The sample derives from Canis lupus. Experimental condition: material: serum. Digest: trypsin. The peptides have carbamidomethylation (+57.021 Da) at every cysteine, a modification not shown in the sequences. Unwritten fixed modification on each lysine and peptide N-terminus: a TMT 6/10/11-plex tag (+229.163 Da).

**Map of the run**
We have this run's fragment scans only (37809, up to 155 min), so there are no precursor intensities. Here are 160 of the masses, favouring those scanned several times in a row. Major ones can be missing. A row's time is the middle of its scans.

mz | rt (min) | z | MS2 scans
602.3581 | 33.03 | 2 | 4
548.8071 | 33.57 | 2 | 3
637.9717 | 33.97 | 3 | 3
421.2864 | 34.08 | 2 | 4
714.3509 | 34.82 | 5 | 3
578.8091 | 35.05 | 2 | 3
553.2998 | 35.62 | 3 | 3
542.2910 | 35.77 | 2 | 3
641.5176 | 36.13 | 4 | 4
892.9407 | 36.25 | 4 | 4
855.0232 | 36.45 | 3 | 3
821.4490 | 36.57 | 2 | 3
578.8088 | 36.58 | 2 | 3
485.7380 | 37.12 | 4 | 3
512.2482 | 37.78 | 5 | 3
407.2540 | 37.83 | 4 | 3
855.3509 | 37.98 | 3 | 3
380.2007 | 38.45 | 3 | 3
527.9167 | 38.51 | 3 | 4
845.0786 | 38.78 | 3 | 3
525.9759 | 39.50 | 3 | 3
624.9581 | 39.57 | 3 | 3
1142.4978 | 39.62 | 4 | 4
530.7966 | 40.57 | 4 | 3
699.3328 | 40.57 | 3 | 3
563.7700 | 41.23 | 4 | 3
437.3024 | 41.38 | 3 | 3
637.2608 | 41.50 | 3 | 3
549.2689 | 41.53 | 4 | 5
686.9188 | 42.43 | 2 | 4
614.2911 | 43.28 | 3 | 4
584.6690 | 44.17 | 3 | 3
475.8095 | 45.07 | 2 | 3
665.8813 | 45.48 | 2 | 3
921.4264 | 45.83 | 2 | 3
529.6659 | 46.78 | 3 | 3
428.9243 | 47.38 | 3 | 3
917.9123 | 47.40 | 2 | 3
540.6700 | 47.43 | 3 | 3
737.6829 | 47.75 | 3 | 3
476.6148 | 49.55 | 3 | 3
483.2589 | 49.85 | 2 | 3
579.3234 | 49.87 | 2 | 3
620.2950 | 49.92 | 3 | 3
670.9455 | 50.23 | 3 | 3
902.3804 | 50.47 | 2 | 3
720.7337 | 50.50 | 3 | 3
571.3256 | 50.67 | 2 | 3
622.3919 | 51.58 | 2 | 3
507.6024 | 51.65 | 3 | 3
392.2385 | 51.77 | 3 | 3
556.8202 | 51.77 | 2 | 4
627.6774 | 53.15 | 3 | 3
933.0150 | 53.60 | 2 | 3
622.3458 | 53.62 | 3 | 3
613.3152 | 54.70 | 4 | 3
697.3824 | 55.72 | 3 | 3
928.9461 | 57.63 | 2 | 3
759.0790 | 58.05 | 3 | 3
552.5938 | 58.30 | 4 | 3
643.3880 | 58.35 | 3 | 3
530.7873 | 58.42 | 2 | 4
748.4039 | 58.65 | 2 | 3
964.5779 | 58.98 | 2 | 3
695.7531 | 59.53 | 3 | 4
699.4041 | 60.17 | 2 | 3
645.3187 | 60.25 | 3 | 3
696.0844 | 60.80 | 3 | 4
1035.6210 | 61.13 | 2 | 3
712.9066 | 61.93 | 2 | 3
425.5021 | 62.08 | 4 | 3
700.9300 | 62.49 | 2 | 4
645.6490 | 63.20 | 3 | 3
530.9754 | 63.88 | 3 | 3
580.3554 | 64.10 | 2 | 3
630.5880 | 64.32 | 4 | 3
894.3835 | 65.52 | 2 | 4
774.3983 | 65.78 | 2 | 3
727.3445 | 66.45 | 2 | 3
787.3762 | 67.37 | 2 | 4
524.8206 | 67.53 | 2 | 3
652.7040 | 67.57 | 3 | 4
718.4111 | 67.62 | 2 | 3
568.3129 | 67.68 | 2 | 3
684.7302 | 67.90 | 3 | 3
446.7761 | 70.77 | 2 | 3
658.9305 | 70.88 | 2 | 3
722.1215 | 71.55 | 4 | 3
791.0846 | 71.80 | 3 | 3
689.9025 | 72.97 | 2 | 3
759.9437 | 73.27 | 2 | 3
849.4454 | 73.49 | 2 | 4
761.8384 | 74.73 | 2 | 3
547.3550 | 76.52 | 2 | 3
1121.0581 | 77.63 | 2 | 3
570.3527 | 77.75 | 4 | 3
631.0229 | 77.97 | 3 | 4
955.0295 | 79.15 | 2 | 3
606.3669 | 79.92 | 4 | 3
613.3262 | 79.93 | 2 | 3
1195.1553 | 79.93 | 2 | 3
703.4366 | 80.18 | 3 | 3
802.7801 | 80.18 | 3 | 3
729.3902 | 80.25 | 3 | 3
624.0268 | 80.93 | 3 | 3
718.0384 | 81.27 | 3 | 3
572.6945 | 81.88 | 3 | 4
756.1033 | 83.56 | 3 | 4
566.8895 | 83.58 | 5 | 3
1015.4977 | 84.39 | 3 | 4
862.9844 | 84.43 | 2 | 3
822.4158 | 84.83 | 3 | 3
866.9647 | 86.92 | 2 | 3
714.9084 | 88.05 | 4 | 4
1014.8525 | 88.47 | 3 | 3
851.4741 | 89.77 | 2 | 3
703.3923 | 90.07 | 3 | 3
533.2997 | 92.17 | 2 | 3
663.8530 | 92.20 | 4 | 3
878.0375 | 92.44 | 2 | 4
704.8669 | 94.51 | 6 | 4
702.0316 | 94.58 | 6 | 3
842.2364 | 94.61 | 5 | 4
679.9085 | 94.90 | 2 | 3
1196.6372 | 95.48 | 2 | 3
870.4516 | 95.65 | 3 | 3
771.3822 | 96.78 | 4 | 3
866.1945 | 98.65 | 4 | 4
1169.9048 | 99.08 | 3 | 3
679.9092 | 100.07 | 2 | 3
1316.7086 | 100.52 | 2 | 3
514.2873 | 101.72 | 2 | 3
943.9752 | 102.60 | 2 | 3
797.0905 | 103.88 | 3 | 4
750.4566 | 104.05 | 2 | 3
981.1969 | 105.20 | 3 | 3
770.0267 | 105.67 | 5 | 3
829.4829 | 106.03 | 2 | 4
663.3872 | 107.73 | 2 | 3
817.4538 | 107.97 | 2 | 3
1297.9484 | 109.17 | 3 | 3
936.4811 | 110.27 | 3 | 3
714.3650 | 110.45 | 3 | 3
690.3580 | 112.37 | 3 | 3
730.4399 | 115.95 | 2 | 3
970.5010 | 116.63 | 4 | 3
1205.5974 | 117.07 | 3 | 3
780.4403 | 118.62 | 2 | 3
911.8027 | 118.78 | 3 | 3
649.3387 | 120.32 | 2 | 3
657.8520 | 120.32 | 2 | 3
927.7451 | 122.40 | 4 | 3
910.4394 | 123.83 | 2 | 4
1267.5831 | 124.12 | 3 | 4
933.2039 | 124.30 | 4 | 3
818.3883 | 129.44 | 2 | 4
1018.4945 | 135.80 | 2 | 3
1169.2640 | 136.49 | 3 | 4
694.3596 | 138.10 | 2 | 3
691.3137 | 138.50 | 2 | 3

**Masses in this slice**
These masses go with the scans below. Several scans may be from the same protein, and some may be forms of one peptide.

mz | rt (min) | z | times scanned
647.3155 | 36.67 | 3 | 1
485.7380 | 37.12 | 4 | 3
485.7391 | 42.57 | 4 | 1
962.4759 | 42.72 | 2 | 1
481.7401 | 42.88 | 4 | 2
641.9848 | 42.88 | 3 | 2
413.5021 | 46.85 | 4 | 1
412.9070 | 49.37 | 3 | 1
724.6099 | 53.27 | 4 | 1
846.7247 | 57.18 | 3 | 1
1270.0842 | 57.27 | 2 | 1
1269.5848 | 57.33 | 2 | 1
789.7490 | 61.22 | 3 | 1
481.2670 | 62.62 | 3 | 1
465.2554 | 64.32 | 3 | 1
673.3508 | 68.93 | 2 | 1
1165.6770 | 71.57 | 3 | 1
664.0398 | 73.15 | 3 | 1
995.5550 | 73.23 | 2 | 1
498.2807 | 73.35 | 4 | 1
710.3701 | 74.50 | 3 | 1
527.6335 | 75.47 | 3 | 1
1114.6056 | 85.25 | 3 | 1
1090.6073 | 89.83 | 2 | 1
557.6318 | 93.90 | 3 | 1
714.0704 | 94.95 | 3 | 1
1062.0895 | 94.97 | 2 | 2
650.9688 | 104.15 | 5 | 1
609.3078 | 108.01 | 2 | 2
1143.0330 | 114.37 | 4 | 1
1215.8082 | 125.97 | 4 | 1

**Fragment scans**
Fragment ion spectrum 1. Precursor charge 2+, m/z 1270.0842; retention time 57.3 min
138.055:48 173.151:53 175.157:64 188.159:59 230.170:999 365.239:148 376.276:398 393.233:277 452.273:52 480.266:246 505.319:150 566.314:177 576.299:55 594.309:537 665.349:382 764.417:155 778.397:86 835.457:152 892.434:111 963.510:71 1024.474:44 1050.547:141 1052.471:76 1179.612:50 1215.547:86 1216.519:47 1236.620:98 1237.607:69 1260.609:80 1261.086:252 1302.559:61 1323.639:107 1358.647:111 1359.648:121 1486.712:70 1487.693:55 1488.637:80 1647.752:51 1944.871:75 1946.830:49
Proposed peptide: YSNPSNCYSGESQAVCEK picked at isotope +1
P(correct): 99%
Source protein: Alpha-2-macroglobulin (A2M, A0A8C0PDB0)
Peak annotations:
376.276	y(1)
505.319	y(2)
665.349	y(3)
764.417	y(4)
835.457	y(5)
963.510	y(6)
1050.547	y(7)
1236.620	y(9)
1323.639	y(10)
1486.712	y(11)
1944.871	y(15)
393.233	b(1)
480.266	b(2)
594.309	b(3)
778.397	b(5)
892.434	b(6)
1052.471	b(7)
1215.547	b(8)
1302.559	b(9)
1488.637	b(11)
576.299	b(3)-H2O
365.239	a(1)
452.273	a(2)
566.314	a(3)
1024.474	a(7)
1261.086	precursor-NH3(2+)
230.170	cleaved tag

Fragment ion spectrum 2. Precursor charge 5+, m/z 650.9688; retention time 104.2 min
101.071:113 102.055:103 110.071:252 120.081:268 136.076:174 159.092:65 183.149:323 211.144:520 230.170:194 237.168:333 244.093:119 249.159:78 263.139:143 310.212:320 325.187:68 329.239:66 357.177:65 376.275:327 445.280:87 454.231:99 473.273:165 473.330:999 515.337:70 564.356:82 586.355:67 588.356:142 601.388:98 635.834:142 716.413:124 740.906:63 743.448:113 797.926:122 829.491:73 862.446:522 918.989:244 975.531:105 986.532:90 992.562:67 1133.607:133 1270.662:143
Proposed peptide: VVSLDENFHPLNELIPLVYIQDPK
P(correct): 99%
Source protein: Alpha-2-macroglobulin (A2M, A0A8C0PDB0)
Peak annotations:
376.275	y(1)
473.330	y(2)
237.168	y(2)(2+)
588.356	y(3)
716.413	y(4)
829.491	y(5)
992.562	y(6)
329.239	b(1)
515.337	b(3)
743.448	b(5)
986.532	b(7)
1133.607	b(8)
1270.662	b(9)
635.834	b(9)(2+)
740.906	b(11)(2+)
797.926	b(12)(2+)
862.446	b(13)(2+)
918.989	b(14)(2+)
975.531	b(15)(2+)
183.149	int(PL-CO)
211.144	int(PL)
244.093	int(EN)
263.139	int(VY)
310.212	int(PLV)
325.187	int(PLN)
357.177	int(LNE)
454.231	int(PLNE)
473.273	int(PLVY)
101.071	imm Q
102.055	imm E
110.071	imm H
120.081	imm F
136.076	imm Y
230.170	cleaved tag

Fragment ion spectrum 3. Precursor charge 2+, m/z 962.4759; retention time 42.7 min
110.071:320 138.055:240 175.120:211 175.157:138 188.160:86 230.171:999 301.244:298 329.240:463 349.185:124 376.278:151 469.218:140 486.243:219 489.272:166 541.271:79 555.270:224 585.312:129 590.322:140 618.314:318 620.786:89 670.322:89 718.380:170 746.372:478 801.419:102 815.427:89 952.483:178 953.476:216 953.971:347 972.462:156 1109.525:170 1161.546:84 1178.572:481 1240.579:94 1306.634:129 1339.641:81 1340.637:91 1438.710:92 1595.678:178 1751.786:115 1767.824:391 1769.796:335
Proposed peptide: VCEQPEHMVVHSSR
P(correct): 99%
Source protein: a variant or close relative of Alpha-2-macroglobulin (A2M, A0A8C0PDB0)
Peak annotations:
175.120	y(1)
349.185	y(3)
486.243	y(4)
585.312	y(5)
815.427	y(7)
952.483	y(8)
541.271	y(9)(2+)
1178.572	y(10)
1306.634	y(11)
329.240	b(1)
489.272	b(2)
618.314	b(3)
746.372	b(4)
972.462	b(6)
1109.525	b(7)
555.270	b(7)(2+)
1240.579	b(8)
620.786	b(8)(2+)
1339.641	b(9)
670.322	b(9)(2+)
1438.710	b(10)
469.218	y(4)-NH3
1161.546	y(10)-NH3
301.244	a(1)
590.322	a(3)
718.380	a(4)
953.476	precursor-H2O(2+)
953.971	precursor-NH3(2+)
110.071	imm H
230.171	cleaved tag
1340.637	b(9)+i

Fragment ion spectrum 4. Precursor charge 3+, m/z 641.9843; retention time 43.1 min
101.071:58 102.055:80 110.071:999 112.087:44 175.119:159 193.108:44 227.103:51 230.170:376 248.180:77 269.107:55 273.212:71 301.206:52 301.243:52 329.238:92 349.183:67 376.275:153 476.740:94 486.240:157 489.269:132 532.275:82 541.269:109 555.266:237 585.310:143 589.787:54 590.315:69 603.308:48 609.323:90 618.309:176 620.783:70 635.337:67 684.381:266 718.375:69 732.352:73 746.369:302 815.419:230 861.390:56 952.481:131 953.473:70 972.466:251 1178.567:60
Same neutral mass as scan 3, at another charge and at about the same time. Recurring here: scan 3's y(1), y(3), y(4), y(5), y(7), y(8), y(9)(2+) and y(10).
Proposed peptide: VCEQPEHMVVHSSR
P(correct): 99%
Source protein: a variant or close relative of Alpha-2-macroglobulin (A2M, A0A8C0PDB0)
Peak annotations:
175.119	y(1)
349.183	y(3)
486.240	y(4)
585.310	y(5)
684.381	y(6)
815.419	y(7)
952.481	y(8)
476.740	y(8)(2+)
541.269	y(9)(2+)
1178.567	y(10)
589.787	y(10)(2+)
329.238	b(1)
489.269	b(2)
618.309	b(3)
746.369	b(4)
972.466	b(6)
555.266	b(7)(2+)
620.783	b(8)(2+)
301.243	a(1)
590.315	a(3)
718.375	a(4)
227.103	int(PE)
269.107	int(HM)
101.071	imm Q
102.055	imm E
110.071	imm H
112.087	imm R-NH3
230.170	cleaved tag

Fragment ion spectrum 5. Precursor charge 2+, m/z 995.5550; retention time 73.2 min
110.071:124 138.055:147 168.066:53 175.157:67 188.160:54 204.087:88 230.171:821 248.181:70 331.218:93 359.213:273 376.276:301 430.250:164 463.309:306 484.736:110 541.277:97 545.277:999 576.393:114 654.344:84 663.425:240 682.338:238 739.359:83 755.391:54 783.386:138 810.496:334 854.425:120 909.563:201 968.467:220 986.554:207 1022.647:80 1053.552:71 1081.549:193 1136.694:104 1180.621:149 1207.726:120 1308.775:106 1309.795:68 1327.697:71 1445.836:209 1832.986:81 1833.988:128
Proposed peptide: EADHTANLVFSLSK
P(correct): 99%
Source protein: Alpha-2-macroglobulin (A2M, A0A8C0PDB0)
Peak annotations:
376.276	y(1)
463.309	y(2)
576.393	y(3)
663.425	y(4)
810.496	y(5)
909.563	y(6)
1022.647	y(7)
1136.694	y(8)
1207.726	y(9)
1308.775	y(10)
1445.836	y(11)
359.213	b(1)
430.250	b(2)
545.277	b(3)
682.338	b(4)
783.386	b(5)
854.425	b(6)
968.467	b(7)
484.736	b(7)(2+)
1081.549	b(8)
541.277	b(8)(2+)
1180.621	b(9)
1327.697	b(10)
331.218	a(1)
654.344	a(4)
755.391	a(5)
1053.552	a(8)
986.554	precursor-H2O(2+)
110.071	imm H
230.171	cleaved tag

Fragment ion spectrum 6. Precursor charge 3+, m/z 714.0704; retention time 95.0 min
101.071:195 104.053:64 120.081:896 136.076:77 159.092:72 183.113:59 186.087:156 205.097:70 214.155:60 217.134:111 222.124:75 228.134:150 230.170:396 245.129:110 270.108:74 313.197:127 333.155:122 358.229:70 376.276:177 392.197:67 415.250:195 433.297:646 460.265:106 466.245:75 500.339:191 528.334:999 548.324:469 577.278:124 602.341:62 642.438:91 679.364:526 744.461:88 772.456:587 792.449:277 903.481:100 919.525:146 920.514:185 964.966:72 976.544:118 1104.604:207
Proposed peptide: QGIPFFGQVQLM(+15.99)DGK picked at isotope +1
P(correct): 90%
Source protein: Alpha-2-macroglobulin (A2M, A0A8C0PDB0)
Peak annotations:
376.276	y(1)
433.297	y(2)
548.324	y(3)
358.229	b(1)
415.250	b(2)
528.334	b(3)
772.456	b(5)
919.525	b(6)
976.544	b(7)
1104.604	b(8)
500.339	a(3)
744.461	a(5)
186.087	int(GQ)
205.097	int(FG)
217.134	int(PF-CO)
228.134	int(QV)
245.129	int(PF)
333.155	int(FGQ)
392.197	int(PFF)
577.278	int(PFFGQ)
101.071	imm Q
104.053	imm M
120.081	imm F
230.170	cleaved tag

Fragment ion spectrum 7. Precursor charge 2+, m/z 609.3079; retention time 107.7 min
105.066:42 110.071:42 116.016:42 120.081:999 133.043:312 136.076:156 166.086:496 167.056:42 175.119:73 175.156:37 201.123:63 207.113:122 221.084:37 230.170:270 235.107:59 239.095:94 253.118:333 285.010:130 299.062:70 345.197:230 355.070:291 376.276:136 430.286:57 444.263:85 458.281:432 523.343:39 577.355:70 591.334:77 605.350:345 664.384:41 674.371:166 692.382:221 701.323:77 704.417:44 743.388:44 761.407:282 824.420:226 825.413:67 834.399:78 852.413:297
Proposed peptide: DLFSCISF
P(correct): 99%
Source protein: Alpha-2-macroglobulin (A2M, A0A8C0PDB0)
Peak annotations:
166.086	y(1)
253.118	y(2)
345.197	b(1)
458.281	b(2)
605.350	b(3)
692.382	b(4)
852.413	b(5)
235.107	y(2)-H2O
674.371	b(4)-H2O
834.399	b(5)-H2O
430.286	a(2)
577.355	a(3)
664.384	a(4)
824.420	a(5)
201.123	int(IS)
120.081	imm F
133.043	imm C(cam)
230.170	cleaved tag

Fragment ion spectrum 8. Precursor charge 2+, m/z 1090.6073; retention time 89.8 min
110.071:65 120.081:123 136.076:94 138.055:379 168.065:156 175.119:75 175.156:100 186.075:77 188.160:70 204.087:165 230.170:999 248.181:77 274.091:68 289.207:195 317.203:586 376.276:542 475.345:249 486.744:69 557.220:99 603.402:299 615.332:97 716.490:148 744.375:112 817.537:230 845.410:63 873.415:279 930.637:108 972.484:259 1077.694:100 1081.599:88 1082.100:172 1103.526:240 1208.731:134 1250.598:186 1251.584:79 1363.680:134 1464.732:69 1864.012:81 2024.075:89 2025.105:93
Proposed peptide: SPSNEEVMFLTIQVK
P(correct): 99%
Source protein: Alpha-2-macroglobulin (A2M, A0A8C0PDB0)
Peak annotations:
376.276	y(1)
475.345	y(2)
603.402	y(3)
716.490	y(4)
817.537	y(5)
1077.694	y(7)
1208.731	y(8)
1864.012	y(14)
317.203	b(1)
615.332	b(4)
744.375	b(5)
873.415	b(6)
972.484	b(7)
1103.526	b(8)
1250.598	b(9)
1363.680	b(10)
1464.732	b(11)
289.207	a(1)
1081.599	precursor-H2O(2+)
1082.100	precursor-NH3(2+)
557.220	int(PSNEE)
120.081	imm F
230.170	cleaved tag

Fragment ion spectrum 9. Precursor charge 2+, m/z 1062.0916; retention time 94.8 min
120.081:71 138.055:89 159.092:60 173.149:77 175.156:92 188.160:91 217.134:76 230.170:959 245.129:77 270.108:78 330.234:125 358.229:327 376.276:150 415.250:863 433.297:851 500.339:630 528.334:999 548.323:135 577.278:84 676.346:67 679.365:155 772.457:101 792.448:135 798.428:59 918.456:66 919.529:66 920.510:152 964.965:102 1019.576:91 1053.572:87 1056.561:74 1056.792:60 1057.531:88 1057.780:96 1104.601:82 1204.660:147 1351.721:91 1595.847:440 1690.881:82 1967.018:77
Proposed peptide: QGIPFFGQVQLMDGK
P(correct): 99%
Source protein: Alpha-2-macroglobulin (A2M, A0A8C0PDB0)
Peak annotations:
376.276	y(1)
433.297	y(2)
548.323	y(3)
679.365	y(4)
792.448	y(5)
920.510	y(6)
1019.576	y(7)
1204.660	y(9)
1351.721	y(10)
1595.847	y(12)
798.428	y(12)(2+)
358.229	b(1)
415.250	b(2)
528.334	b(3)
772.457	b(5)
919.529	b(6)
1104.601	b(8)
1690.881	b(13)
330.234	a(1)
500.339	a(3)
1053.572	precursor-NH3(2+)
217.134	int(PF-CO)
245.129	int(PF)
577.278	int(PFFGQ)
676.346	int(PFFGQV)
120.081	imm F
230.170	cleaved tag

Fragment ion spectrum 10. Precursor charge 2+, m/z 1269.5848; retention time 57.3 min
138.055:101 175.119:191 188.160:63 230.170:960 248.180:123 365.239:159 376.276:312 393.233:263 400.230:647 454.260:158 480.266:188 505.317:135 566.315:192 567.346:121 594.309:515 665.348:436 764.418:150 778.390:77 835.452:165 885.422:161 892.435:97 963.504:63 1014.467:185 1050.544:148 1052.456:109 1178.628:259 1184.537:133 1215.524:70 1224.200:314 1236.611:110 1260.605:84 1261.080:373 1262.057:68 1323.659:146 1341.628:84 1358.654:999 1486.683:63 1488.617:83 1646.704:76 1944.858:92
Proposed peptide: YSNPSNCYSGESQAVCEK
P(correct): 99%
Source protein: Alpha-2-macroglobulin (A2M, A0A8C0PDB0)
Peak annotations:
376.276	y(1)
505.317	y(2)
665.348	y(3)
764.418	y(4)
835.452	y(5)
963.504	y(6)
1050.544	y(7)
1236.611	y(9)
1323.659	y(10)
1486.683	y(11)
1646.704	y(12)
1944.858	y(15)
393.233	b(1)
480.266	b(2)
594.309	b(3)
778.390	b(5)
892.435	b(6)
1052.456	b(7)
1215.524	b(8)
1488.617	b(11)
365.239	a(1)
566.315	a(3)
1261.080	precursor-NH3(2+)
230.170	cleaved tag

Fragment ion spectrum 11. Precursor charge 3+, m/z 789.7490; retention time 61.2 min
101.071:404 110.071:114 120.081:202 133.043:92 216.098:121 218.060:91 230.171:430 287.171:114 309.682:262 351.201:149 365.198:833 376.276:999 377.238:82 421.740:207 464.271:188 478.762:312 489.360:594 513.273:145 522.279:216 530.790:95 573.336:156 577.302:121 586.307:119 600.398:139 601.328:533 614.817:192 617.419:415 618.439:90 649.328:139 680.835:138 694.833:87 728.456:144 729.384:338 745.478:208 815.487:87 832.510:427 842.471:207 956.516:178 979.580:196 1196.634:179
Proposed peptide: FSHQLNSQGCFSQQIK
P(correct): 99%
Source protein: Alpha-2-macroglobulin (A2M, A0A8C0PDB0)
Peak annotations:
376.276	y(1)
489.360	y(2)
617.419	y(3)
745.478	y(4)
832.510	y(5)
979.580	y(6)
1196.634	y(8)
377.238	b(1)
464.271	b(2)
601.328	b(3)
729.384	b(4)
365.198	b(4)(2+)
842.471	b(5)
421.740	b(5)(2+)
956.516	b(6)
478.762	b(6)(2+)
522.279	b(7)(2+)
586.307	b(8)(2+)
614.817	b(9)(2+)
694.833	b(10)(2+)
600.398	y(3)-NH3
728.456	y(4)-NH3
815.487	y(5)-NH3
513.273	b(7)-H2O(2+)
577.302	b(8)-H2O(2+)
573.336	a(3)
216.098	int(SQ)
218.060	int(GC)
101.071	imm Q
110.071	imm H
120.081	imm F
133.043	imm C(cam)
230.171	cleaved tag

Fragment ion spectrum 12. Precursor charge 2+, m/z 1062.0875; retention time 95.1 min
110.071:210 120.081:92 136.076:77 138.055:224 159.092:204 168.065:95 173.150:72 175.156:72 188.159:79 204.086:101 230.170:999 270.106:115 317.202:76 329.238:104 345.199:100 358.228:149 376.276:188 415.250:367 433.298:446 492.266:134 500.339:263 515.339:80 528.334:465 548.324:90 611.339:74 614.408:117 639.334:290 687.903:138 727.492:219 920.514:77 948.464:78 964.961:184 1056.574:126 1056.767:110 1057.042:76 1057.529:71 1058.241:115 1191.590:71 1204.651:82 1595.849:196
The same precursor as scan 9 and at about the same time. The peaks in common include that scan's b(2), b(3), y(1), y(2), y(3), y(6), y(9) and y(12).
Proposed peptide: QGIPFFGQVQLMDGK
P(correct): 99%
Source protein: Alpha-2-macroglobulin (A2M, A0A8C0PDB0)
Peak annotations:
376.276	y(1)
433.298	y(2)
548.324	y(3)
920.514	y(6)
1204.651	y(9)
1595.849	y(12)
358.228	b(1)
415.250	b(2)
528.334	b(3)
500.339	a(3)
120.081	imm F
230.170	cleaved tag

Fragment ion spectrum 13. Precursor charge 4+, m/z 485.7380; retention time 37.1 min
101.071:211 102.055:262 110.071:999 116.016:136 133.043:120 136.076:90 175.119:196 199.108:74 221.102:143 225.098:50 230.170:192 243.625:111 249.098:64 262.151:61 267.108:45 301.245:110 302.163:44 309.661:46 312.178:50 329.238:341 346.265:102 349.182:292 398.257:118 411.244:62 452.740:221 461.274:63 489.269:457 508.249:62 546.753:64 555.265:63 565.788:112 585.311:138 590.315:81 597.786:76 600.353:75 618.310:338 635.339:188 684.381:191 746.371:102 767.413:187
Against scan 3, the neutral mass is about 15.99 Da heavier. Shared peaks include scan 3's b(1), b(2), b(3), b(4), b(7)(2+), y(1), y(3) and y(5).
Proposed peptide: VCEQPEHM(+15.99)VVHSSR
P(correct): 99%
Source protein: a variant or close relative of Alpha-2-macroglobulin (A2M, A0A8C0PDB0)
Peak annotations:
175.119	y(1)
262.151	y(2)
349.182	y(3)
243.625	y(4)(2+)
585.311	y(5)
684.381	y(6)
597.786	y(10)(2+)
329.238	b(1)
489.269	b(2)
618.310	b(3)
746.371	b(4)
555.265	b(7)(2+)
767.413	y(7)-CH4SO
565.788	y(10)-CH4SO(2+)
546.753	b(7)-NH3(2+)
301.245	a(1)
461.274	a(2)
590.315	a(3)
225.098	int(HS)
249.098	int(EH-H2O)
267.108	int(EH)
101.071	imm Q
102.055	imm E
110.071	imm H
133.043	imm C(cam)
230.170	cleaved tag

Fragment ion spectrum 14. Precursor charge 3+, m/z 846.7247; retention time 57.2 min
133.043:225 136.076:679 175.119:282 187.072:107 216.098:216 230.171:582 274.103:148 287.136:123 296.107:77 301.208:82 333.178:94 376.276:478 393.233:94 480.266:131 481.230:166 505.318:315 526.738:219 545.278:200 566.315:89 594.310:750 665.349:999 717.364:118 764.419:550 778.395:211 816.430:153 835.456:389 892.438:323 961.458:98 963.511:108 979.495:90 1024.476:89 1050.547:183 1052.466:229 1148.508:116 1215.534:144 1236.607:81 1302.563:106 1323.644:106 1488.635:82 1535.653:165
The same neutral mass as scan 10, in a different charge state and at about the same time. Shared peaks include scan 10's y(2), y(3), y(4), y(5), y(6), y(7), y(9) and y(10).
Proposed peptide: YSNPSNCYSGESQAVCEK
P(correct): 99%
Source protein: Alpha-2-macroglobulin (A2M, A0A8C0PDB0)
Peak annotations:
376.276	y(1)
505.318	y(2)
665.349	y(3)
333.178	y(3)(2+)
764.419	y(4)
835.456	y(5)
963.511	y(6)
1050.547	y(7)
1236.607	y(9)
1323.644	y(10)
393.233	b(1)
480.266	b(2)
594.310	b(3)
778.395	b(5)
892.438	b(6)
1052.466	b(7)
1215.534	b(8)
1302.563	b(9)
1488.635	b(11)
566.315	a(3)
1024.476	a(7)
187.072	int(GE)
216.098	int(SQ)
274.103	int(SGE)
287.136	int(SQA)
133.043	imm C(cam)
136.076	imm Y
230.171	cleaved tag

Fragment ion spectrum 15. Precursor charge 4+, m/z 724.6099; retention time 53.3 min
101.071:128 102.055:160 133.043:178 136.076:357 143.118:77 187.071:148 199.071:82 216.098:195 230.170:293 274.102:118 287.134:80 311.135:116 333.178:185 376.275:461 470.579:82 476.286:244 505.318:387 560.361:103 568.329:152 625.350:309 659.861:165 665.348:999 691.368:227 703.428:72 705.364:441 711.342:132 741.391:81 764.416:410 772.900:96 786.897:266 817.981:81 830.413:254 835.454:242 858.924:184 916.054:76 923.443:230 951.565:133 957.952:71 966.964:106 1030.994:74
Compared with scan 10, the neutral mass is about 357.26 Da heavier. Recurring here: scan 10's y(1), y(2), y(3), y(4) and y(5). Moved by the same mass: scan 10's b(3) to 951.565 (b(4) here).
Proposed peptide: KYSNPSNCYSGESQAVCEK
P(correct): 99%
Source protein: Alpha-2-macroglobulin (A2M, A0A8C0PDB0)
Peak annotations:
376.275	y(1)
505.318	y(2)
665.348	y(3)
333.178	y(3)(2+)
764.416	y(4)
835.454	y(5)
951.565	b(4)
476.286	b(4)(2+)
568.329	b(6)(2+)
625.350	b(7)(2+)
705.364	b(8)(2+)
786.897	b(9)(2+)
830.413	b(10)(2+)
858.924	b(11)(2+)
923.443	b(12)(2+)
966.964	b(13)(2+)
1030.994	b(14)(2+)
957.952	b(13)-H2O(2+)
187.071	int(GE)
216.098	int(SQ)
274.102	int(SGE)
287.134	int(SQA)
101.071	imm Q
102.055	imm E
133.043	imm C(cam)
136.076	imm Y
230.170	cleaved tag

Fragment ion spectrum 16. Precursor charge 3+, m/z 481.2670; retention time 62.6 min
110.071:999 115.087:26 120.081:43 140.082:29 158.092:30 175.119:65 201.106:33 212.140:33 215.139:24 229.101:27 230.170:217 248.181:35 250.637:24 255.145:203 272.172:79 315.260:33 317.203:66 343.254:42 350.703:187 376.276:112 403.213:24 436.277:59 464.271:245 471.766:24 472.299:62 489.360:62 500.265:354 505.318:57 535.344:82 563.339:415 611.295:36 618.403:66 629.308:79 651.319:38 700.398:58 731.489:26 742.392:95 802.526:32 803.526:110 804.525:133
Proposed peptide: SFVHLEPMPR
P(correct): 99%
Source protein: Alpha-2-macroglobulin (A2M, A0A8C0PDB0)
Peak annotations:
175.119	y(1)
272.172	y(2)
403.213	y(3)
500.265	y(4)
250.637	y(4)(2+)
629.308	y(5)
742.392	y(6)
317.203	b(1)
464.271	b(2)
563.339	b(3)
700.398	b(4)
350.703	b(4)(2+)
471.766	b(6)(2+)
158.092	y(1)-NH3
255.145	y(2)-NH3
611.295	y(5)-H2O
436.277	a(2)
535.344	a(3)
201.106	int(PM-CO)
229.101	int(PM)
110.071	imm H
120.081	imm F
230.170	cleaved tag

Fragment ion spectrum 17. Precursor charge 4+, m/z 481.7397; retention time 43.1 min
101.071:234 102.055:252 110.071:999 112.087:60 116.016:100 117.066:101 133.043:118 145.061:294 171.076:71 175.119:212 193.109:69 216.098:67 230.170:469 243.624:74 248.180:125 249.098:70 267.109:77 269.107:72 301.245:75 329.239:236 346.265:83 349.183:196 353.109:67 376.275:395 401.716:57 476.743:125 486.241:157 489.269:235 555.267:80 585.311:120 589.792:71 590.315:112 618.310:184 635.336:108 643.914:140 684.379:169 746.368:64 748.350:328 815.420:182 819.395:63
The same neutral mass as scan 4, in a different charge state and at about the same time. Shared peaks include that scan's y(1), y(3), y(4), y(5), y(6), y(7), y(8)(2+) and y(10)(2+).
Proposed peptide: VCEQPEHMVVHSSR
P(correct): 99%
Source protein: a variant or close relative of Alpha-2-macroglobulin (A2M, A0A8C0PDB0)
Peak annotations:
175.119	y(1)
349.183	y(3)
486.241	y(4)
243.624	y(4)(2+)
585.311	y(5)
684.379	y(6)
815.420	y(7)
476.743	y(8)(2+)
589.792	y(10)(2+)
329.239	b(1)
489.269	b(2)
618.310	b(3)
746.368	b(4)
555.267	b(7)(2+)
301.245	a(1)
590.315	a(3)
249.098	int(EH-H2O)
267.109	int(EH)
269.107	int(HM)
101.071	imm Q
102.055	imm E
110.071	imm H
112.087	imm R-NH3
133.043	imm C(cam)
230.170	cleaved tag

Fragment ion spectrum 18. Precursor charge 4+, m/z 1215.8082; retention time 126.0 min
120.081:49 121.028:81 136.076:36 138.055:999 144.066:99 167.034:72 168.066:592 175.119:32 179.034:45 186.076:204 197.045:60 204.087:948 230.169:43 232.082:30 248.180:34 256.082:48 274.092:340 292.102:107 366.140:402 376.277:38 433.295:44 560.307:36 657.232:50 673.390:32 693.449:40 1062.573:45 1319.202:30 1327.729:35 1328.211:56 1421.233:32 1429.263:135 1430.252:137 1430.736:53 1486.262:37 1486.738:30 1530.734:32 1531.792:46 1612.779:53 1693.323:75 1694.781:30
Proposed peptide: no reliable match

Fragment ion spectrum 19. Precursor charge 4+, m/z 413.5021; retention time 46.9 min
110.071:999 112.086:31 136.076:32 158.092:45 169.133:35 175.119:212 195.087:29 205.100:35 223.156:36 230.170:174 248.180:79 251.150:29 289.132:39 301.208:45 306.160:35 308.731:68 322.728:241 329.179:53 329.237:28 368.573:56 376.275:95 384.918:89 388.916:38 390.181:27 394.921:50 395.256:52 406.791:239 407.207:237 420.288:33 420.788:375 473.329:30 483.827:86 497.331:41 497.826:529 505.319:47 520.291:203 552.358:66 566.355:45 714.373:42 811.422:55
Proposed peptide: GKPVPGHITMR
P(correct): 99%
Source protein: Alpha-2-macroglobulin (A2M, A0A8C0PDB0)
Peak annotations:
175.119	y(1)
306.160	y(2)
407.207	y(3)
520.291	y(4)
329.179	y(5)(2+)
714.373	y(6)
811.422	y(7)
322.728	b(2)(2+)
420.788	b(4)(2+)
497.826	b(6)(2+)
566.355	b(7)(2+)
158.092	y(1)-NH3
289.132	y(2)-NH3
390.181	y(3)-NH3
195.087	int(GH)
223.156	int(HI-CO)
251.150	int(HI)
110.071	imm H
112.086	imm R-NH3
230.170	cleaved tag

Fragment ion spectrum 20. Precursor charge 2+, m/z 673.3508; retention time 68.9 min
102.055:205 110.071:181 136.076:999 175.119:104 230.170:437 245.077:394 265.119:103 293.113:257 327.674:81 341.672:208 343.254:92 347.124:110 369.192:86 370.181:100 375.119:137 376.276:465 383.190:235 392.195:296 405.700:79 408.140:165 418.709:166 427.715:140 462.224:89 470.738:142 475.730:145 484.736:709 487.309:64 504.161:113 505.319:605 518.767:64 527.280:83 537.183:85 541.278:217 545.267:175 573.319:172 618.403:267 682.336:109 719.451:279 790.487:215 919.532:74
Relative to scan 5, this peptide measures about 644.41 Da lighter. Shared peaks include scan 5's b(4), b(7)(2+) and b(8)(2+).
Proposed peptide: EADHTANLVF
P(correct): 99%
Source protein: Alpha-2-macroglobulin (A2M, A0A8C0PDB0)
Peak annotations:
682.336	b(4)
392.195	b(5)(2+)
427.715	b(6)(2+)
484.736	b(7)(2+)
541.278	b(8)(2+)
383.190	b(5)-H2O(2+)
418.709	b(6)-H2O(2+)
475.730	b(7)-H2O(2+)
102.055	imm E
110.071	imm H
230.170	cleaved tag

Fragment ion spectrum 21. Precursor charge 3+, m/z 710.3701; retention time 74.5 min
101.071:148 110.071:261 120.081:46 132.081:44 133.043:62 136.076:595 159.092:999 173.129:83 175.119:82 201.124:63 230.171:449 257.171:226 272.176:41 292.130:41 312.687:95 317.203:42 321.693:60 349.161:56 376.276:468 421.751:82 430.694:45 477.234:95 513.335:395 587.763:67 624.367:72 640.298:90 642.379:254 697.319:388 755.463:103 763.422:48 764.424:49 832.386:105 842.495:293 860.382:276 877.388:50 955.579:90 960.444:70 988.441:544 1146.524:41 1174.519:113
Proposed peptide: SCYGYQWLSIEHK
P(correct): 99%
Source protein: Alpha-2-macroglobulin (A2M, A0A8C0PDB0)
Peak annotations:
376.276	y(1)
513.335	y(2)
257.171	y(2)(2+)
642.379	y(3)
321.693	y(3)(2+)
755.463	y(4)
842.495	y(5)
421.751	y(5)(2+)
955.579	y(6)
317.203	b(1)
477.234	b(2)
640.298	b(3)
697.319	b(4)
860.382	b(5)
988.441	b(6)
1174.519	b(7)
624.367	y(3)-H2O
312.687	y(3)-H2O(2+)
832.386	a(5)
960.444	a(6)
1146.524	a(7)
173.129	int(LS-CO)
201.124	int(LS)
292.130	int(YQ)
101.071	imm Q
110.071	imm H
133.043	imm C(cam)
136.076	imm Y
159.092	imm W
230.171	cleaved tag

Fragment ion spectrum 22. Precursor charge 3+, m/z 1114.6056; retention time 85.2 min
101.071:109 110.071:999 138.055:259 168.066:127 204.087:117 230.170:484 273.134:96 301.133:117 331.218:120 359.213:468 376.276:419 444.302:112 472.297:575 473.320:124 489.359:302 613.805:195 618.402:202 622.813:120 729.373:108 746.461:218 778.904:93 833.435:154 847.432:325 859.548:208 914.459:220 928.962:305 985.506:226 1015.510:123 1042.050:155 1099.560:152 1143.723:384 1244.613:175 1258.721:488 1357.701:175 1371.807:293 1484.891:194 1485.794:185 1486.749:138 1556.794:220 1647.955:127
Proposed peptide: ELPCGQTQTIQAHYILN(+0.98)GQVLQELK picked at isotope +1
P(correct): 90%
Source protein: Alpha-2-macroglobulin (A2M, A0A8C0PDB0)
Peak annotations:
376.276	y(1)
489.359	y(2)
618.402	y(3)
746.461	y(4)
859.548	y(5)
1258.721	y(9)
1371.807	y(10)
1484.891	y(11)
1647.955	y(12)
359.213	b(1)
472.297	b(2)
914.459	b(6)
1015.510	b(7)
1244.613	b(9)
1357.701	b(10)
1556.794	b(12)
847.432	b(13)(2+)
928.962	b(14)(2+)
985.506	b(15)(2+)
1042.050	b(16)(2+)
1099.560	b(17)(2+)
331.218	a(1)
444.302	a(2)
101.071	imm Q
110.071	imm H
230.170	cleaved tag

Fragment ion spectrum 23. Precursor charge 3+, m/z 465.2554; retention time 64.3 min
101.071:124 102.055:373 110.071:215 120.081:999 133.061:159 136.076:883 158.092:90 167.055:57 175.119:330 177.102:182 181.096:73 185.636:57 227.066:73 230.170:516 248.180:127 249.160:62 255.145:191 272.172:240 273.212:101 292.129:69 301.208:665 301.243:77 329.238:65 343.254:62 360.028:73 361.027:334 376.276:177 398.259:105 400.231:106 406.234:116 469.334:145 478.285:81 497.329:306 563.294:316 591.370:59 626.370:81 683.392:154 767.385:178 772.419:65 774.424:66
Proposed peptide: APVEGFYQPR picked at isotope +1
P(correct): 99%
Source protein: a variant or close relative of Alpha-2-macroglobulin (A2M, A0A8C0PDB0)
Peak annotations:
175.119	y(1)
272.172	y(2)
400.231	y(3)
563.294	y(4)
767.385	y(6)
301.208	b(1)
398.259	b(2)
497.329	b(3)
626.370	b(4)
683.392	b(5)
158.092	y(1)-NH3
255.145	y(2)-NH3
273.212	a(1)
469.334	a(3)
292.129	int(YQ)
101.071	imm Q
102.055	imm E
120.081	imm F
136.076	imm Y
230.170	cleaved tag

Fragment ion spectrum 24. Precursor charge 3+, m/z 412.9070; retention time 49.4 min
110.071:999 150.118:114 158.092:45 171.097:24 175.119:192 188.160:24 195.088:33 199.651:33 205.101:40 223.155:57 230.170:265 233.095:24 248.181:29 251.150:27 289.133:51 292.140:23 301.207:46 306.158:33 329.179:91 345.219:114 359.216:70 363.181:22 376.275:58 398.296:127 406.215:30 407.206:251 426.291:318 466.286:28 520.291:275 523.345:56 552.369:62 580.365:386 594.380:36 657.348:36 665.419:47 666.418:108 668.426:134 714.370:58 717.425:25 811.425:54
Against scan 19, this peptide measures about 414.28 Da lighter. Shared peaks include scan 19's y(1), y(2), y(3), y(4), y(5)(2+), y(6) and y(7). Shifted by that mass, divided by the ion's charge: that scan's b(7)(2+) to 359.216 (b(5)(2+) here).
Proposed peptide: PVPGHITMR
P(correct): 99%
Source protein: Alpha-2-macroglobulin (A2M, A0A8C0PDB0)
Peak annotations:
175.119	y(1)
306.158	y(2)
407.206	y(3)
520.291	y(4)
657.348	y(5)
329.179	y(5)(2+)
714.370	y(6)
811.425	y(7)
406.215	y(7)(2+)
426.291	b(2)
523.345	b(3)
580.365	b(4)
717.425	b(5)
359.216	b(5)(2+)
466.286	b(7)(2+)
158.092	y(1)-NH3
289.133	y(2)-NH3
398.296	a(2)
552.369	a(4)
195.088	int(GH)
205.101	int(TM-CO)
223.155	int(HI-CO)
233.095	int(TM)
251.150	int(HI)
292.140	int(PGH)
110.071	imm H
230.170	cleaved tag

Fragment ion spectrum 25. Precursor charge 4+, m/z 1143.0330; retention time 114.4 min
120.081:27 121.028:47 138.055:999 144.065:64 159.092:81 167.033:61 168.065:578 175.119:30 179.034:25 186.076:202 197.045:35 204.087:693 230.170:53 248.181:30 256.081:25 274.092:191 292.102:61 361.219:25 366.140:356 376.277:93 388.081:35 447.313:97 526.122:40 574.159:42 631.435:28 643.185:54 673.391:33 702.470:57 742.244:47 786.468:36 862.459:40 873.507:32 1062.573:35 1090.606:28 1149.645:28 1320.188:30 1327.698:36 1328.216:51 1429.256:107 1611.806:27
Proposed peptide: GCLILSYLN(+1913.68)ETVTVSATLESVR picked at isotope +1
P(correct): 90%
Source protein: Alpha-2-macroglobulin (A2M, A0A8C0PDB0)
Peak annotations:
175.119	y(1)
361.219	y(3)
862.459	y(8)
1062.573	y(10)
673.391	b(4)
786.468	b(5)
873.507	b(6)
1149.645	b(8)
138.055	HexNAc fragment
144.065	HexNAc fragment
168.065	HexNAc-2H2O
186.076	HexNAc-H2O
204.087	HexNAc
274.092	NeuAc-H2O
292.102	NeuAc
366.140	HexHexNAc
1327.698	Y0(2+)
1429.256	Y1(2+)
1611.806	Y3(2+)
230.170	cleaved tag

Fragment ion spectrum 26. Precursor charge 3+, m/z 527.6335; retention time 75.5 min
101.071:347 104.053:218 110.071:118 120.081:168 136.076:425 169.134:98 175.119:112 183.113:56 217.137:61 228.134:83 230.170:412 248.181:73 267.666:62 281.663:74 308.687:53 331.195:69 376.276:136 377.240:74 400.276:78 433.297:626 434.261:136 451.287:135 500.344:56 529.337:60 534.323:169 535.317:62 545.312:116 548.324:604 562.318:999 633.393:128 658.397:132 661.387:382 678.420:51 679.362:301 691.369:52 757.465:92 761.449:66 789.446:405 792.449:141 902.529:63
Against scan 12, this peptide measures about 542.28 Da lighter. Recurring here: scan 12's y(1), y(2) and y(3).
Proposed peptide: FGQVQLMDGK
P(correct): 99%
Source protein: Alpha-2-macroglobulin (A2M, A0A8C0PDB0)
Peak annotations:
376.276	y(1)
433.297	y(2)
548.324	y(3)
679.362	y(4)
792.449	y(5)
377.240	b(1)
434.261	b(2)
562.318	b(3)
661.387	b(4)
789.446	b(5)
902.529	b(6)
534.323	a(3)
633.393	a(4)
761.449	a(5)
228.134	int(QV)
101.071	imm Q
104.053	imm M
120.081	imm F
230.170	cleaved tag

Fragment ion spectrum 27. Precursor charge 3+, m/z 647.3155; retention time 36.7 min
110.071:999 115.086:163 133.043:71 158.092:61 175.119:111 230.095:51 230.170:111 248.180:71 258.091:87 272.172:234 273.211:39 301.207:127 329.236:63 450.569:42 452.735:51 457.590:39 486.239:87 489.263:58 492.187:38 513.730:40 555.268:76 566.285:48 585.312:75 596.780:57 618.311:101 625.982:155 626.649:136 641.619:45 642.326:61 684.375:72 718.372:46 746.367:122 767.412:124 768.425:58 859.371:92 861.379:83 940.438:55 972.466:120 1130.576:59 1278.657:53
Same neutral mass as scan 13, at another charge and at about the same time. Shared peaks include scan 13's b(1), b(2), b(3), b(4), b(7)(2+), y(1), y(5) and y(6).
Proposed peptide: VCEQPEHM(+15.99)VVHSSR
P(correct): 99%
Source protein: a variant or close relative of Alpha-2-macroglobulin (A2M, A0A8C0PDB0)
Peak annotations:
175.119	y(1)
486.239	y(4)
585.312	y(5)
684.375	y(6)
329.236	b(1)
489.263	b(2)
618.311	b(3)
746.367	b(4)
972.466	b(6)
555.268	b(7)(2+)
158.092	y(1)-NH3
767.412	y(7)-CH4SO
718.372	a(4)
625.982	precursor-CH4SO(3+)
110.071	imm H
133.043	imm C(cam)
230.170	cleaved tag

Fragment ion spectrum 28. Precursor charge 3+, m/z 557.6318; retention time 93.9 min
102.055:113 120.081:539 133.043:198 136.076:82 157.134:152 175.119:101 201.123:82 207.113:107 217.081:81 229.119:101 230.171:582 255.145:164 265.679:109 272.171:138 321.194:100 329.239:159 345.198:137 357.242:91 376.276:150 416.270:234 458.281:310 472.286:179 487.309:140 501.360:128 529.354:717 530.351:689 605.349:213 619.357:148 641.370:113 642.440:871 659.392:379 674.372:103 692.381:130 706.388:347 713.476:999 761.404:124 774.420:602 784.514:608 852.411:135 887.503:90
Against scan 7, this peptide measures about 453.27 Da heavier. Shared peaks include scan 7's b(1), b(2), b(3), b(4) and b(5). Moved by the same mass: that scan's y(1) to 619.357 (y(5) here), y(2) to 706.388 (y(6) here).
Proposed peptide: DLFSCISFTVPR
P(correct): 99%
Source protein: Alpha-2-macroglobulin (A2M, A0A8C0PDB0)
Peak annotations:
175.119	y(1)
272.171	y(2)
472.286	y(4)
619.357	y(5)
706.388	y(6)
345.198	b(1)
458.281	b(2)
605.349	b(3)
692.381	b(4)
852.411	b(5)
255.145	y(2)-NH3
674.372	b(4)-H2O
120.081	imm F
133.043	imm C(cam)
230.171	cleaved tag

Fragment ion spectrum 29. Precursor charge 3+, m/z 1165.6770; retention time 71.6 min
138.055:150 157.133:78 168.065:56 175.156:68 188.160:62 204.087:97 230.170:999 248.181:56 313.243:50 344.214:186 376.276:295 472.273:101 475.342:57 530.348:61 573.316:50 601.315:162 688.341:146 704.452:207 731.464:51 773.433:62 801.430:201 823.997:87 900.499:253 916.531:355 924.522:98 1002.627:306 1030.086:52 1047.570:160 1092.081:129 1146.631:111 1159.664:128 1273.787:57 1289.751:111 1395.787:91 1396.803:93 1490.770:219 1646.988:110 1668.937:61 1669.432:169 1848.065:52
Proposed peptide: NQESLVFVQTDKPIYKPDQTVK picked at isotope +1
P(correct): 99%
Source protein: Alpha-2-macroglobulin (A2M, A0A8C0PDB0)
Peak annotations:
376.276	y(1)
475.342	y(2)
704.452	y(4)
916.531	y(6)
1273.787	y(7)
1646.988	y(10)
823.997	y(10)(2+)
1002.627	y(11)(2+)
344.214	b(1)
472.273	b(2)
601.315	b(3)
688.341	b(4)
801.430	b(5)
900.499	b(6)
1047.570	b(7)
1146.631	b(8)
1490.770	b(11)
924.522	b(12)(2+)
1289.751	b(16)(2+)
1395.787	b(18)(2+)
573.316	a(3)
773.433	a(5)
1159.664	precursor-NH3(3+)
731.464	int(KPIY)
230.170	cleaved tag

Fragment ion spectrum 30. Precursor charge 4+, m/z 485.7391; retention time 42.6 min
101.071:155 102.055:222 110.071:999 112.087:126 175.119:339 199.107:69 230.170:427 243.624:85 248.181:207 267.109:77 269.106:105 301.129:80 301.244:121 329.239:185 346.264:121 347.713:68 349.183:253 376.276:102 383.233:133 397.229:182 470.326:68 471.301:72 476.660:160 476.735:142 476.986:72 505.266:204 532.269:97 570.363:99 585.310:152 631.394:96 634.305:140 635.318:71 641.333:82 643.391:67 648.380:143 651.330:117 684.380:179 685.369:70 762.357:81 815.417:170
The same neutral mass as scan 27, in a different charge state, but 6 min later. Recurring here: that scan's b(1), y(1), y(5) and y(6).
Proposed peptide: VCEQPEHM(+15.99)VVHSSR
P(correct): 55%
Other possibilities: VCEQP(+15.99)EHMVVHSSR (confidence 25%); VCEQPEH(+15.99)MVVHSSR (confidence 15%)
Source protein: a variant or close relative of Alpha-2-macroglobulin (A2M, A0A8C0PDB0)
Peak annotations under the best match:
175.119	y(1)
349.183	y(3)
243.624	y(4)(2+)
585.310	y(5)
684.380	y(6)
329.239	b(1)
301.244	a(1)
101.071	imm Q
102.055	imm E
110.071	imm H
112.087	imm R-NH3
230.170	cleaved tag

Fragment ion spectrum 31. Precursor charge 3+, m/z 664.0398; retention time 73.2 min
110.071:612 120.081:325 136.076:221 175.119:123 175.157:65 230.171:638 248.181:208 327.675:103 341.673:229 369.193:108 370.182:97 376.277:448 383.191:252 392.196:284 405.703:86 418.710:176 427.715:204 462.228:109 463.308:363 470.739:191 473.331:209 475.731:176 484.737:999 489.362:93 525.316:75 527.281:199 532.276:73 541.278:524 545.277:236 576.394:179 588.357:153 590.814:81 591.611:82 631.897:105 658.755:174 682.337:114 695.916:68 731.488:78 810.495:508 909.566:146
Same neutral mass as scan 5, in a different charge state and at about the same time. Recurring here: scan 5's b(4), b(7)(2+), b(8)(2+), y(1), y(2), y(3), y(5) and y(6).
Proposed peptide: EADHTANLVFSLSK
P(correct): 99%
Source protein: Alpha-2-macroglobulin (A2M, A0A8C0PDB0)
Peak annotations:
376.277	y(1)
463.308	y(2)
576.394	y(3)
810.495	y(5)
909.566	y(6)
545.277	b(3)
682.337	b(4)
341.673	b(4)(2+)
392.196	b(5)(2+)
427.715	b(6)(2+)
484.737	b(7)(2+)
541.278	b(8)(2+)
590.814	b(9)(2+)
383.191	b(5)-H2O(2+)
418.710	b(6)-H2O(2+)
475.731	b(7)-H2O(2+)
532.276	b(8)-H2O(2+)
110.071	imm H
120.081	imm F
230.171	cleaved tag

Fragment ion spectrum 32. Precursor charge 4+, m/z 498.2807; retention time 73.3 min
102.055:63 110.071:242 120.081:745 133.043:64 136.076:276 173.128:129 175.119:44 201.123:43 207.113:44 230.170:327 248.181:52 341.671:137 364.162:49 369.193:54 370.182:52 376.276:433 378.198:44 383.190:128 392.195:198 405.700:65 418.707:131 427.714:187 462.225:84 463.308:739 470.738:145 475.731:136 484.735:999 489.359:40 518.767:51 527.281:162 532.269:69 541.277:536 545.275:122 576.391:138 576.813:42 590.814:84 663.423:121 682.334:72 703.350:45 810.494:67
Same neutral mass as scan 5, in a different charge state and at about the same time. Shared peaks include scan 5's b(4), b(7)(2+), b(8)(2+), y(1), y(2), y(3), y(4) and y(5).
Proposed peptide: EADHTANLVFSLSK
P(correct): 99%
Source protein: Alpha-2-macroglobulin (A2M, A0A8C0PDB0)
Peak annotations:
376.276	y(1)
463.308	y(2)
576.391	y(3)
663.423	y(4)
810.494	y(5)
545.275	b(3)
682.334	b(4)
341.671	b(4)(2+)
392.195	b(5)(2+)
427.714	b(6)(2+)
484.735	b(7)(2+)
541.277	b(8)(2+)
590.814	b(9)(2+)
383.190	b(5)-H2O(2+)
418.707	b(6)-H2O(2+)
475.731	b(7)-H2O(2+)
532.269	b(8)-H2O(2+)
173.128	int(SL-CO)
201.123	int(SL)
102.055	imm E
110.071	imm H
120.081	imm F
230.170	cleaved tag

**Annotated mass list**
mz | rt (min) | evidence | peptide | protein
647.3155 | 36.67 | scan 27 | VCEQPEHM(+15.99)VVHSSR | a variant or close relative of A2M
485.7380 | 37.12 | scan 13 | VCEQPEHM(+15.99)VVHSSR | a variant or close relative of A2M
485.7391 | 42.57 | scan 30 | VCEQPEHM(+15.99)VVHSSR (site uncertain) | a variant or close relative of A2M
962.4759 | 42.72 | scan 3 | VCEQPEHMVVHSSR | a variant or close relative of A2M
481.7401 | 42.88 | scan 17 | VCEQPEHMVVHSSR | a variant or close relative of A2M
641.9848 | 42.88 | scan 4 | VCEQPEHMVVHSSR | a variant or close relative of A2M
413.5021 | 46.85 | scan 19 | GKPVPGHITMR | A2M
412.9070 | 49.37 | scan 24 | PVPGHITMR | A2M
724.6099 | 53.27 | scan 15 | KYSNPSNCYSGESQAVCEK | A2M
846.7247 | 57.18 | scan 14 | YSNPSNCYSGESQAVCEK | A2M
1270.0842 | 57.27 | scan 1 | YSNPSNCYSGESQAVCEK picked at isotope +1 | A2M
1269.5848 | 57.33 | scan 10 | YSNPSNCYSGESQAVCEK | A2M
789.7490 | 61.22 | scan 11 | FSHQLNSQGCFSQQIK | A2M
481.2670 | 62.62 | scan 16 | SFVHLEPMPR | A2M
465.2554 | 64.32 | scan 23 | APVEGFYQPR picked at isotope +1 | a variant or close relative of A2M
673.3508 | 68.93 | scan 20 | EADHTANLVF | A2M
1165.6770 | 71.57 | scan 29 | NQESLVFVQTDKPIYKPDQTVK picked at isotope +1 | A2M
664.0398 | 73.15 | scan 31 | EADHTANLVFSLSK | A2M
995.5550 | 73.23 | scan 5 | EADHTANLVFSLSK | A2M
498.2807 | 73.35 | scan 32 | EADHTANLVFSLSK | A2M
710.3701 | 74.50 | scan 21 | SCYGYQWLSIEHK | A2M
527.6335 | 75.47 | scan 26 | FGQVQLMDGK | A2M
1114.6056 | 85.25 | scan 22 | ELPCGQTQTIQAHYILN(+0.98)GQVLQELK picked at isotope +1 | A2M
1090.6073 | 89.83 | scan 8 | SPSNEEVMFLTIQVK | A2M
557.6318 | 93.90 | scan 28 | DLFSCISFTVPR | A2M
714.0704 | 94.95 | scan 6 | QGIPFFGQVQLM(+15.99)DGK picked at isotope +1 | A2M
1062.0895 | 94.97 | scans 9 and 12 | QGIPFFGQVQLMDGK | A2M
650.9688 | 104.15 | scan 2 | VVSLDENFHPLNELIPLVYIQDPK | A2M
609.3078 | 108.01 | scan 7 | DLFSCISF | A2M
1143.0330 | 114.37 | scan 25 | GCLILSYLN(+1913.68)ETVTVSATLESVR picked at isotope +1 | A2M
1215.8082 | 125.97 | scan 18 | unassigned | -

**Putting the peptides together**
- Scans 1, 2, 3, 4, 5, 6, 7, 8, 9, 10, 11, 12, 13, 14, 15, 16, 17, 19, 20, 21, 22, 23, 24, 25, 26, 27, 28, 29, 30, 31 and 32: 20 peptides of Alpha-2-macroglobulin (A2M, A0A8C0PDB0) or of its close relatives.